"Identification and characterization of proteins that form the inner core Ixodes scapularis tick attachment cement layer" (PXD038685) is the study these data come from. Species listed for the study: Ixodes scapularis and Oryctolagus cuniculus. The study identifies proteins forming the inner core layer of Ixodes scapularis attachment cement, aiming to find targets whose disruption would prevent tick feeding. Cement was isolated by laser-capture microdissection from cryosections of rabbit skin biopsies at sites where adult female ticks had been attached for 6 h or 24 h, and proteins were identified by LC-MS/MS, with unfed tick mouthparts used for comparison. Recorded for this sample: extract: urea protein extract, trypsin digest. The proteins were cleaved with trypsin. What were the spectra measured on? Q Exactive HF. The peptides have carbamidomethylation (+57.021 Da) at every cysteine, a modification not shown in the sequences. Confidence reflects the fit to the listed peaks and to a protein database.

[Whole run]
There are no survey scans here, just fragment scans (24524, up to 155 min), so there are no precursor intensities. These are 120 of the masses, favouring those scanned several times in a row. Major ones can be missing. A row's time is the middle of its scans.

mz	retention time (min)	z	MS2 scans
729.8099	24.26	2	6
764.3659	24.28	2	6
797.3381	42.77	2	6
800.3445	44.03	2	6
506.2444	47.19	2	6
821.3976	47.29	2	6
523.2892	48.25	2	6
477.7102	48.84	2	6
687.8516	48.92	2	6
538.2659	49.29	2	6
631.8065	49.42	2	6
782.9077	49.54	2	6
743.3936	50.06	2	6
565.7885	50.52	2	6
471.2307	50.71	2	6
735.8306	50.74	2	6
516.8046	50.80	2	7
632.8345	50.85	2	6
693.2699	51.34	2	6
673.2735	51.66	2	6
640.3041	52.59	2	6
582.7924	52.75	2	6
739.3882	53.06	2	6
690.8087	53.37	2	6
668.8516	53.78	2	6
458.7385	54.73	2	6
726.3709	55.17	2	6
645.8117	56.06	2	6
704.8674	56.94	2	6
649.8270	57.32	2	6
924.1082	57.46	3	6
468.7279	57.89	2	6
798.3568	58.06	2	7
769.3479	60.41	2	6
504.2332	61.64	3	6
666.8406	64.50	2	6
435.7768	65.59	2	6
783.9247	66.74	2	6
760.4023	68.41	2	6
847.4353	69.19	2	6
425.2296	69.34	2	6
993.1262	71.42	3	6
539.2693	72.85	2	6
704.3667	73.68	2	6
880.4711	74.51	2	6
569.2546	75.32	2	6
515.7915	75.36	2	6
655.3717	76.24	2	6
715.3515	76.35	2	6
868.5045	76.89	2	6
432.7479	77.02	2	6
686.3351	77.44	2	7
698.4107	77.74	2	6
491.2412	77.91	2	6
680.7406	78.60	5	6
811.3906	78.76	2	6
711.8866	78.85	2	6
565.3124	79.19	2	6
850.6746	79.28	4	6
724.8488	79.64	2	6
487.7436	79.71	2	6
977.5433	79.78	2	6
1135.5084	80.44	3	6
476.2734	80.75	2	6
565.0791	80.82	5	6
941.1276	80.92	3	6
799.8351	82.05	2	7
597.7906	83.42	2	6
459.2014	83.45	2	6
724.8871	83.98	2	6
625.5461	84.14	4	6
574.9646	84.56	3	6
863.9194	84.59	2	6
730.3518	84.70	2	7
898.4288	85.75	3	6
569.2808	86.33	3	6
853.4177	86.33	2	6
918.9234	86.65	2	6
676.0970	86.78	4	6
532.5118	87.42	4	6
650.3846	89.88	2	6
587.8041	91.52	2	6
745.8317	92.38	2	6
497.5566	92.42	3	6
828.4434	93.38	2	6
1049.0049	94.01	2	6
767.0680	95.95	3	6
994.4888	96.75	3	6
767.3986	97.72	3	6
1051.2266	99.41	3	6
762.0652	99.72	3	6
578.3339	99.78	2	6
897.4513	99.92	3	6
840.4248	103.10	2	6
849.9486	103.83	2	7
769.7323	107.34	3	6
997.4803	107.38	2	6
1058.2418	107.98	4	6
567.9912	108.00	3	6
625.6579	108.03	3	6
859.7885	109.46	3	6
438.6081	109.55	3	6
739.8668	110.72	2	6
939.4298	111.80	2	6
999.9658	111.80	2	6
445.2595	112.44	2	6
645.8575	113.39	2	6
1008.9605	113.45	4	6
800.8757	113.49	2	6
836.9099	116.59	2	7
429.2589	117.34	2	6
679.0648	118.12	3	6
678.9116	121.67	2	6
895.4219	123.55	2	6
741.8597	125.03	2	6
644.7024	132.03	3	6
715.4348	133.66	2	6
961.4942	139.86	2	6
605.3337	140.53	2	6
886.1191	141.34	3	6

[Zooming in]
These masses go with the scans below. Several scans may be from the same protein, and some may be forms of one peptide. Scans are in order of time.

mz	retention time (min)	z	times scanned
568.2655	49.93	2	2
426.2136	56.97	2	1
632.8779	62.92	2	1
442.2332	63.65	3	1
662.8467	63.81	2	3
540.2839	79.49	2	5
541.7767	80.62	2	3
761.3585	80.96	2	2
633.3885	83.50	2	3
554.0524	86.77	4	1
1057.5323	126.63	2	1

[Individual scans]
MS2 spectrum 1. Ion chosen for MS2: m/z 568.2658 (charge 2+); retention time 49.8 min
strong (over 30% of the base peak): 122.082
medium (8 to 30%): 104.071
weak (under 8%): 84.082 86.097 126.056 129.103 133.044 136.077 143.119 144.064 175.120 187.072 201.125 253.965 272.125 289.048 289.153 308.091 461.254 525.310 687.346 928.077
Matched peaks: none
Possible peptides: not identified

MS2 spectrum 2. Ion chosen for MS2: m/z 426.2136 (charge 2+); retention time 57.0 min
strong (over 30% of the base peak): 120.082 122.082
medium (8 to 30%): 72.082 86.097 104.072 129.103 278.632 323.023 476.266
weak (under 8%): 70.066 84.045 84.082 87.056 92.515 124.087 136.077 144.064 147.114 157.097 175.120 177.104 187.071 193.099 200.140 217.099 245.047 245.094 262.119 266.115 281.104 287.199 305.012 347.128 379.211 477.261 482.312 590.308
Matched peaks:
* 175.12 = y1 +R
* 379.21 = y3 +GF
* 476.27 = y4 +P
* 590.31 = y5 +N
* 262.12 = b2 +FN
* 245.09 = b2-NH3
* 70.07 = immonium P
* 87.06 = immonium N
* 120.08 = immonium F
Possible peptides:
- FNNPGFR 98%

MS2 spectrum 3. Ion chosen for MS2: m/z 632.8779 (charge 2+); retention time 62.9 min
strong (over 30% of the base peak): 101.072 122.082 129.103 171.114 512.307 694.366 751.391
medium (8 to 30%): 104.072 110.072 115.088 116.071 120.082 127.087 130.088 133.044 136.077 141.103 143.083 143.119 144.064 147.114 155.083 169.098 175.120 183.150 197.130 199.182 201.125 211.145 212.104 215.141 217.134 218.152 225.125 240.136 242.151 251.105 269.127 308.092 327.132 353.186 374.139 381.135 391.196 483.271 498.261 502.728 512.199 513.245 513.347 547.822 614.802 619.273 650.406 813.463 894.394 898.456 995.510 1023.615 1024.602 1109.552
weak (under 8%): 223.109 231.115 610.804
Matched peaks:
* 147.11 = y1 +K
* 218.15 = y2 +A
* 513.35 = y5 +PVV
* 650.41 = y6 +H
* 813.46 = y7 +Y
* 1023.62 = y9 +PL
* 512.31 = y9²⁺
* 547.82 = y10²⁺ +A
* 171.11 = b2 +VA
* 242.15 = b3 +A
* 129.10 = y1-H2O
* 130.09 = y1-NH3
* 201.13 = y2-NH3
* 143.12 = a2
* 240.14 = internal AAP
* 110.07 = immonium H
* 136.08 = immonium Y
Possible peptides:
- VAAPLYHPVVAK 99%

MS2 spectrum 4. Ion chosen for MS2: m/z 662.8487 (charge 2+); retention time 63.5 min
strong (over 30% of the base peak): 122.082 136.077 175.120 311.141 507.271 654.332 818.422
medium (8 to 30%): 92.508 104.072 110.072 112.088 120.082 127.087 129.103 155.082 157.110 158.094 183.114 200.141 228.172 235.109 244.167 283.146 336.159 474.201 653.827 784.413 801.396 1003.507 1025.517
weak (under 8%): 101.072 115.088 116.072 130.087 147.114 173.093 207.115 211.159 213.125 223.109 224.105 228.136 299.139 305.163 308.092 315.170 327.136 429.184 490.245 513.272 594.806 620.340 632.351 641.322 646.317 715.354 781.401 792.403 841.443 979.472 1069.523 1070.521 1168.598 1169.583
Matched peaks:
* 175.12 = y1 +R
* 507.27 = y5
* 792.40 = y8 +VAD
* 1069.52 = y10 +NY
* 1168.60 = y11 +V
* 632.35 = b5
* 818.42 = b7 +AD
* 1003.51 = b10 +AGG
* 157.11 = y1-H2O
* 158.09 = y1-NH3
* 305.16 = y2-NH3
* 490.25 = y5-NH3
* 801.40 = b7-NH3
* 653.83 = precursor-H2O²⁺
* 654.33 = precursor-NH3²⁺
* 112.09 = immonium R-NH3
* 120.08 = immonium F
* 136.08 = immonium Y
* 1070.52 = y10+i
Possible peptides:
- RVNYVADAGGFR 99%

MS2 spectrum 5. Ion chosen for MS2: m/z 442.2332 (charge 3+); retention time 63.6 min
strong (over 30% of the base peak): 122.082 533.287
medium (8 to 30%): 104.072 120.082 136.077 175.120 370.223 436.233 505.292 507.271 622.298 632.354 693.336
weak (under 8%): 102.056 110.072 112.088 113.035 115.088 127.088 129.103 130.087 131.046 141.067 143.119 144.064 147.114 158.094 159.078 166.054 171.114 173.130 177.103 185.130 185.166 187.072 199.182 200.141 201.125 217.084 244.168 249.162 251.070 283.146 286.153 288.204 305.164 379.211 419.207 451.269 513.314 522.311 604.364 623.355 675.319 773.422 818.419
The same neutral mass as scan 4, in a different charge state and at about the same time. The peaks in common include that scan's b5, b7, y1 and y5.
Matched peaks:
* 175.12 = y1 +R
* 379.21 = y3 +GF
* 436.23 = y4 +G
* 507.27 = y5 +A
* 622.30 = y6 +D
* 693.34 = y7 +A
* 370.22 = b3 +RVN
* 533.29 = b4 +Y
* 632.35 = b5 +V
* 818.42 = b7 +AD
* 158.09 = y1-NH3
* 305.16 = y2-NH3
* 419.21 = y4-NH3
* 675.32 = y7-H2O
* 177.10 = b3-NH3²⁺
* 505.29 = a4
* 604.36 = a5
* 143.12 = internal VA-CO
* 159.08 = internal AD-CO
* 171.11 = internal VA
* 187.07 = internal AD
* 112.09 = immonium R-NH3
* 120.08 = immonium F
* 136.08 = immonium Y
Possible peptides:
- RVNYVADAGGFR 99%

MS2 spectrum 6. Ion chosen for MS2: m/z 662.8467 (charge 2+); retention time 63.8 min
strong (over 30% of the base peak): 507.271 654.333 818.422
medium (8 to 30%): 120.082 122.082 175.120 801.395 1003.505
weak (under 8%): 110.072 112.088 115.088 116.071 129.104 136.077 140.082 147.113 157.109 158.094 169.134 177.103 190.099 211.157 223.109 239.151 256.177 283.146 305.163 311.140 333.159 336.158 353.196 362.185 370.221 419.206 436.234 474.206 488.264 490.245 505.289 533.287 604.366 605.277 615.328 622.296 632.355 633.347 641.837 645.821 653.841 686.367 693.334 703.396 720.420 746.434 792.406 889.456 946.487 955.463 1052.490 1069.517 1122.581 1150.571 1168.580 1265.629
The same neutral mass as scan 5, in a different charge state and at about the same time. Shared peaks include scan 5's b4, b5, b7, y1, y4, y5, y6 and y7.
Matched peaks:
* 175.12 = y1 +R
* 436.23 = y4 +GGF
* 507.27 = y5 +A
* 622.30 = y6 +D
* 693.33 = y7 +A
* 792.41 = y8 +V
* 955.46 = y9 +Y
* 1069.52 = y10 +N
* 1168.58 = y11 +V
* 256.18 = b2 +RV
* 370.22 = b3 +N
* 533.29 = b4 +Y
* 632.36 = b5 +V
* 703.40 = b6 +A
* 818.42 = b7 +D
* 889.46 = b8 +A
* 946.49 = b9 +G
* 1003.51 = b10 +G
* 1150.57 = b11 +F
* 157.11 = y1-H2O
* 158.09 = y1-NH3
* 305.16 = y2-NH3
* 362.19 = y3-NH3
* 419.21 = y4-NH3
* 490.25 = y5-NH3
* 605.28 = y6-NH3
* 1052.49 = y10-NH3
* 239.15 = b2-NH3
* 353.20 = b3-NH3
* 615.33 = b5-NH3
* 686.37 = b6-NH3
* 801.40 = b7-NH3
* 505.29 = a4
* 1122.58 = a11
* 653.84 = precursor-H2O²⁺
* 654.33 = precursor-NH3²⁺
* 333.16 = internal AGGF
* 112.09 = immonium R-NH3
* 120.08 = immonium F
* 136.08 = immonium Y
Possible peptides:
- RVNYVADAGGFR 99%

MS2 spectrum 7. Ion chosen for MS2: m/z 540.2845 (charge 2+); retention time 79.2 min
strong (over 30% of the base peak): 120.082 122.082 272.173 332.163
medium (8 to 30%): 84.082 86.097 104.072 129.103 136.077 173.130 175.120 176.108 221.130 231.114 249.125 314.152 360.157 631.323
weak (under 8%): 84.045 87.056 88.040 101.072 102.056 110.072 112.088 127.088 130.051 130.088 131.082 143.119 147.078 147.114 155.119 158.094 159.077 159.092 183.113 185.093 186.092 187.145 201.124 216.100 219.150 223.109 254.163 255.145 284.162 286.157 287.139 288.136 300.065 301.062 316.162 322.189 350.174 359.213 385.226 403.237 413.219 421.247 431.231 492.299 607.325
Matched peaks:
* 175.12 = y1 +R
* 272.17 = y2 +P
* 631.32 = y5 +PFD
* 316.16 = y5²⁺
* 249.13 = b2 +FT
* 350.17 = b3 +T
* 158.09 = y1-NH3
* 254.16 = y2-H2O
* 255.15 = y2-NH3
* 231.11 = b2-H2O
* 332.16 = b3-H2O
* 431.23 = b4-H2O
* 221.13 = a2
* 173.13 = internal TV-CO
* 183.11 = internal TV-H2O
* 201.12 = internal TV
* 360.16 = internal PFD
* 88.04 = immonium D
* 112.09 = immonium R-NH3
* 120.08 = immonium F
Possible peptides:
- FTTVPFDPR 99%

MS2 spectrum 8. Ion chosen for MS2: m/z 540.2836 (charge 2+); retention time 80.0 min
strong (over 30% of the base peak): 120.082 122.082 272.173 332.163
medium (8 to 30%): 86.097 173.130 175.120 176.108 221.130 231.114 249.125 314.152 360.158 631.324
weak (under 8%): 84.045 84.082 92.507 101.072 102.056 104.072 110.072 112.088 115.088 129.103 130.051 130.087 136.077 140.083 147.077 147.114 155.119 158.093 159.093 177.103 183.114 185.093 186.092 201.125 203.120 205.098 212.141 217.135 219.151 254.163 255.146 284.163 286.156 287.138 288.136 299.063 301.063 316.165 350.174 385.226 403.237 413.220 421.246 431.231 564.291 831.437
Same precursor as scan 7. Recurring here: that scan's b2, b3, y1, y2, y5 and y5²⁺.
Matched peaks:
* 175.12 = y1 +R
* 272.17 = y2 +P
* 631.32 = y5 +PFD
* 316.17 = y5²⁺
* 831.44 = y7 +TV
* 249.13 = b2 +FT
* 350.17 = b3 +T
* 158.09 = y1-NH3
* 254.16 = y2-H2O
* 255.15 = y2-NH3
* 231.11 = b2-H2O
* 332.16 = b3-H2O
* 431.23 = b4-H2O
* 221.13 = a2
* 173.13 = internal TV-CO
* 183.11 = internal TV-H2O
* 201.13 = internal TV
* 360.16 = internal PFD
* 112.09 = immonium R-NH3
* 120.08 = immonium F
Possible peptides:
- FTTVPFDPR 99%

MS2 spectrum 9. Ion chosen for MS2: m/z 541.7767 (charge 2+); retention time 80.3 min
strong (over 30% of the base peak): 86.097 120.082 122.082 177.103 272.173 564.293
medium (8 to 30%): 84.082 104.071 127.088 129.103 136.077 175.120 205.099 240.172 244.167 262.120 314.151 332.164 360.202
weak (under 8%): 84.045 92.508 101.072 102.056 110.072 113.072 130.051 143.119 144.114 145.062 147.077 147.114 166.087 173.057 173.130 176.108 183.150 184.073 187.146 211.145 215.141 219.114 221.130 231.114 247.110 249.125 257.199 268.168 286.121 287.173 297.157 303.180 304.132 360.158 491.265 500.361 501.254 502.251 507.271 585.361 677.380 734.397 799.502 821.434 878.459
Matched peaks:
* 175.12 = y1 +R
* 303.18 = y3 +GA
* 360.20 = y4 +G
* 507.27 = y5 +F
* 564.29 = y6 +G
* 677.38 = y7 +L
* 734.40 = y8 +G
* 821.43 = y9 +S
* 878.46 = y10 +G
* 205.10 = b2 +GF
* 262.12 = b3 +G
* 501.25 = b6-H2O
* 177.10 = a2
* 145.06 = internal GS
* 86.10 = immonium L/I
* 120.08 = immonium F
Possible peptides:
- GFGSGLGFGGAR 99%

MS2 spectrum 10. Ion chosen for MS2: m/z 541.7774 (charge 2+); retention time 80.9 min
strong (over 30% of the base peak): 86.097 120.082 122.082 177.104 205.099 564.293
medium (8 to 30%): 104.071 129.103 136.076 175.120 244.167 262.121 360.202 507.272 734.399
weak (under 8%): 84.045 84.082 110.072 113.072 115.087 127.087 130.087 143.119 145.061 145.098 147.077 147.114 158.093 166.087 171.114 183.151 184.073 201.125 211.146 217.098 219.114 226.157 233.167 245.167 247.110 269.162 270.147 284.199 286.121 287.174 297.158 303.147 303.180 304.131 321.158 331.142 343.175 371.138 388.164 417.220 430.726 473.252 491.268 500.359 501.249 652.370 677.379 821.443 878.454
Same precursor as scan 9. Shared peaks include scan 9's y1, y3, y4, y5, y6, y7, y8 and y10.
Matched peaks:
* 175.12 = y1 +R
* 303.18 = y3 +GA
* 360.20 = y4 +G
* 507.27 = y5 +F
* 564.29 = y6 +G
* 677.38 = y7 +L
* 734.40 = y8 +G
* 878.45 = y10 +GS
* 205.10 = b2 +GF
* 262.12 = b3 +G
* 158.09 = y1-NH3
* 343.18 = y4-NH3
* 430.73 = y10-H2O²⁺
* 331.14 = b4-H2O
* 388.16 = b5-H2O
* 501.25 = b6-H2O
* 177.10 = a2
* 143.12 = internal GL-CO
* 145.06 = internal GS
* 171.11 = internal GL
* 86.10 = immonium L/I
* 120.08 = immonium F
Possible peptides:
- GFGSGLGFGGAR 99%

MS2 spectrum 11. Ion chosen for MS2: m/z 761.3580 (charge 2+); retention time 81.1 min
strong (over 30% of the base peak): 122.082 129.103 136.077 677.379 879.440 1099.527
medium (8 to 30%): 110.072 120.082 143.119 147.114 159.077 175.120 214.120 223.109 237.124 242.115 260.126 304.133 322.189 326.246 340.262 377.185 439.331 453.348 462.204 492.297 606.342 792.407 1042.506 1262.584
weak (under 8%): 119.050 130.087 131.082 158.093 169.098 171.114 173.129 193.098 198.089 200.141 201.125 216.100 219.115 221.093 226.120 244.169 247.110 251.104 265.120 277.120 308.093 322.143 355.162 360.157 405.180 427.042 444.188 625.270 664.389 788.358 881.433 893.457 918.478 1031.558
Matched peaks:
* 175.12 = y1 +R
* 322.19 = y2 +F
* 492.30 = y4 +GL
* 606.34 = y5 +N
* 677.38 = y6 +A
* 792.41 = y7 +D
* 879.44 = y8 +S
* 1042.51 = y9 +Y
* 1099.53 = y10 +G
* 1262.58 = y11 +Y
* 159.08 = b2 +TG
* 260.13 = b3 +T
* 158.09 = y1-NH3
* 242.12 = b3-H2O
* 405.18 = b4-H2O
* 462.20 = b5-H2O
* 625.27 = b6-H2O
* 131.08 = a2
* 143.12 = internal GL-CO
* 171.11 = internal GL
* 193.10 = internal YG-CO
* 221.09 = internal YG
* 223.11 = internal YS-CO
* 237.12 = internal TY-CO
* 247.11 = internal TY-H2O
* 251.10 = internal YS
* 265.12 = internal TY
* 304.13 = internal GTY-H2O
* 322.14 = internal GTY
* 120.08 = immonium F
* 136.08 = immonium Y
Possible peptides:
- TGTYGYSDANGLFR 99%

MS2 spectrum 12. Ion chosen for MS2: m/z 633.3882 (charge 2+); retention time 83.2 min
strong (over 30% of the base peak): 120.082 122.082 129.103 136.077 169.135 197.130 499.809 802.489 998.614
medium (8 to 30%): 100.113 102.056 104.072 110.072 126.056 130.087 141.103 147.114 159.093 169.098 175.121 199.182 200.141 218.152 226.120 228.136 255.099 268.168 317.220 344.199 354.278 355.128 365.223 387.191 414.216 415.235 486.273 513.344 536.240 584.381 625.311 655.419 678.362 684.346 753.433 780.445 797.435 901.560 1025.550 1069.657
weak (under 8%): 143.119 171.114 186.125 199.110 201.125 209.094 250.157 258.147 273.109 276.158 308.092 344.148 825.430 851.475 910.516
Matched peaks:
* 147.11 = y1 +K
* 218.15 = y2 +A
* 317.22 = y3 +V
* 513.34 = y5 +PV
* 584.38 = y6 +A
* 655.42 = y7 +A
* 802.49 = y8 +F
* 901.56 = y9 +V
* 998.61 = y10 +P
* 499.81 = y10²⁺
* 1069.66 = y11 +A
* 197.13 = b2 +VP
* 268.17 = b3 +A
* 365.22 = b4 +P
* 753.43 = b8
* 129.10 = y1-H2O
* 130.09 = y1-NH3
* 200.14 = y2-H2O
* 201.13 = y2-NH3
* 250.16 = b3-H2O
* 169.14 = a2
* 141.10 = internal PA-CO
* 143.12 = internal VA-CO
* 169.10 = internal PA
* 171.11 = internal VA
* 344.20 = internal PVF
* 415.24 = internal APVF
* 486.27 = internal PVFAA
* 120.08 = immonium F
Possible peptides:
- VPAPVFAAPVVAK 99%

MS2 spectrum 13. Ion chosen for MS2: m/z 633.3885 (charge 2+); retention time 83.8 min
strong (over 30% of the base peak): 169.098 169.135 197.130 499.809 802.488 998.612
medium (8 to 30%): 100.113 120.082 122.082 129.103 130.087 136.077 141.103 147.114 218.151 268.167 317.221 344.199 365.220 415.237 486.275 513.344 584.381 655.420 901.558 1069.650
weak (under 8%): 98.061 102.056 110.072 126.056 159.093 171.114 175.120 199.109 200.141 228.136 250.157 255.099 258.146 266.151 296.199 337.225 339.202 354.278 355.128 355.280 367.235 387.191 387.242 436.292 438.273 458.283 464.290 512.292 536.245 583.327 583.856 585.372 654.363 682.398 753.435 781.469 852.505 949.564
Same precursor as scan 12. The peaks in common include scan 12's y5, y6, y7, y8, y9, y10, y10²⁺ and y11.
Matched peaks:
* 147.11 = y1 +K
* 218.15 = y2 +A
* 317.22 = y3 +V
* 513.34 = y5 +PV
* 584.38 = y6 +A
* 655.42 = y7 +A
* 802.49 = y8 +F
* 901.56 = y9 +V
* 998.61 = y10 +P
* 499.81 = y10²⁺
* 1069.65 = y11 +A
* 583.86 = y12²⁺ +P
* 197.13 = b2 +VP
* 268.17 = b3 +A
* 365.22 = b4 +P
* 464.29 = b5 +V
* 682.40 = b7 +FA
* 753.44 = b8 +A
* 949.56 = b10 +PV
* 129.10 = y1-H2O
* 130.09 = y1-NH3
* 200.14 = y2-H2O
* 250.16 = b3-H2O
* 169.14 = a2
* 337.23 = a4
* 436.29 = a5
* 141.10 = internal PA-CO
* 169.10 = internal PA
* 171.11 = internal VA
* 266.15 = internal PAP
* 296.20 = internal PVV
* 344.20 = internal PVF
* 367.24 = internal APVV
* 415.24 = internal APVF
* 486.28 = internal PVFAA
* 512.29 = internal PAPVF
* 583.33 = internal PAPVFA
* 120.08 = immonium F
Possible peptides:
- VPAPVFAAPVVAK 99%

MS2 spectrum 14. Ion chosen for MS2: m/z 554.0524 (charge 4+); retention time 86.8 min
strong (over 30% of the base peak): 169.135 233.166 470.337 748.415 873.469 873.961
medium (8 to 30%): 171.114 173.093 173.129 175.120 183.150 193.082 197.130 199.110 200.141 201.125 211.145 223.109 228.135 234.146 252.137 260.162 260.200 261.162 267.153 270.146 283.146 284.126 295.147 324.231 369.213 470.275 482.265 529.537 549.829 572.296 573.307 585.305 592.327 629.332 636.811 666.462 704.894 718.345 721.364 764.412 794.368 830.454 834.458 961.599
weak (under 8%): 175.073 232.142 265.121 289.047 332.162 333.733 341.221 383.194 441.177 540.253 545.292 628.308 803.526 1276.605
Matched peaks:
* 260.20 = y2 +LK
* 470.34 = y4 +PL
* 666.46 = y6 +PV
* 333.73 = y6²⁺
* 803.53 = y7 +H
* 961.60 = y9 +SA
* 549.83 = y10²⁺ +H
* 704.89 = y12²⁺ +YF
* 470.28 = y12³⁺
* 748.42 = y13²⁺ +S
* 873.47 = y15²⁺ +SY
* 197.13 = b2 +VP
* 369.21 = b4 +TA
* 169.14 = a2
* 341.22 = a4
* 252.14 = internal PTA-H2O
* 270.15 = internal PTA
* 324.23 = internal PLL
Possible peptides:
- VPTAVSYSYFHSAHPVPLLK 99%

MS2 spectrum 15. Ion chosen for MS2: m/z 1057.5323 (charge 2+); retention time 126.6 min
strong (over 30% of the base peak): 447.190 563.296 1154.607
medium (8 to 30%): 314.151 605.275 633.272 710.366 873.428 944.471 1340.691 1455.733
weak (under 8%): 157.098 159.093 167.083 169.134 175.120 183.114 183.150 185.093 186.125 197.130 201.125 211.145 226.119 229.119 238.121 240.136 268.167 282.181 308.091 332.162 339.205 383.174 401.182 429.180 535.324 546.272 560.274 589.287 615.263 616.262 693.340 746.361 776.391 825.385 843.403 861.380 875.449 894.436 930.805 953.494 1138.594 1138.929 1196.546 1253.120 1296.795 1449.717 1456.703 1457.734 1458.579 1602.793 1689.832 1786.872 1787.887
Matched peaks:
* 175.12 = y1 +R
* 563.30 = y4 +PQY
* 710.37 = y5 +F
* 873.43 = y6 +Y
* 944.47 = y7 +A
* 1154.61 = y9 +PI
* 1340.69 = y10 +W
* 1455.73 = y11 +D
* 1602.79 = y12 +F
* 1689.83 = y13 +S
* 1786.87 = y14 +P
* 229.12 = b2 +LD
* 546.27 = y4-NH3
* 693.34 = y5-NH3
* 201.13 = a2
* 157.10 = internal PS-CO
* 167.08 = internal PS-H2O
* 169.13 = internal VP-CO
* 183.15 = internal PI-CO
* 185.09 = internal PS
* 197.13 = internal VP
* 211.15 = internal PI
* 226.12 = internal PQ
* 282.18 = internal PIA
* 314.15 = internal PSF-H2O
* 332.16 = internal PSF
* 447.19 = internal PSFD
* 633.27 = internal PSFDW
* 159.09 = immonium W
* 1787.89 = y14+i
Possible peptides:
- LDVPSFDWPIAYFPQYR 99%

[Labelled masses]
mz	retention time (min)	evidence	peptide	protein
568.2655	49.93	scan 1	unassigned	-
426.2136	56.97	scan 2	FNNPGFR	Cuticle protein, putative (B7PEU3)
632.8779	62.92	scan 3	VAAPLYHPVVAK	Secreted protein, putative (B7P4Q4)
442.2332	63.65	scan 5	RVNYVADAGGFR	Cuticle protein, putative (B7PEU3)
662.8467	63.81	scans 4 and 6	RVNYVADAGGFR	Cuticle protein, putative (B7PEU3)
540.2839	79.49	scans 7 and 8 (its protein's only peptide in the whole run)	FTTVPFDPR	Cytochrome c oxidase subunit 6B1 (A0A4D5RZV6) (rests on one peptide)
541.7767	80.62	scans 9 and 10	GFGSGLGFGGAR	Cuticle protein, putative (B7PEU3)
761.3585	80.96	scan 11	TGTYGYSDANGLFR	Cuticle protein, putative (B7PEU3)
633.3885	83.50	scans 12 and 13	VPAPVFAAPVVAK	Secreted protein, putative (B7P4Q4)
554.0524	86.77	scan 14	VPTAVSYSYFHSAHPVPLLK	Secreted protein, putative (B7P4Q4)
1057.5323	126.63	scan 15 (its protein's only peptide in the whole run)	LDVPSFDWPIAYFPQYR	(S)-3-amino-2-methylpropionate transaminase (B7PUE8) (rests on one peptide)

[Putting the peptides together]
- Scans 2, 4, 5, 6, 9, 10 and 11: 4 peptides of Cuticle protein, putative (8050432, B7PEU3). These scans cover residues 21-39 and 83-108 of its 158 residues.
- Scans 3, 12, 13 and 14: 3 peptides of Secreted protein, putative (8024595, B7P4Q4). These scans cover residues 53-97 of its 113 residues.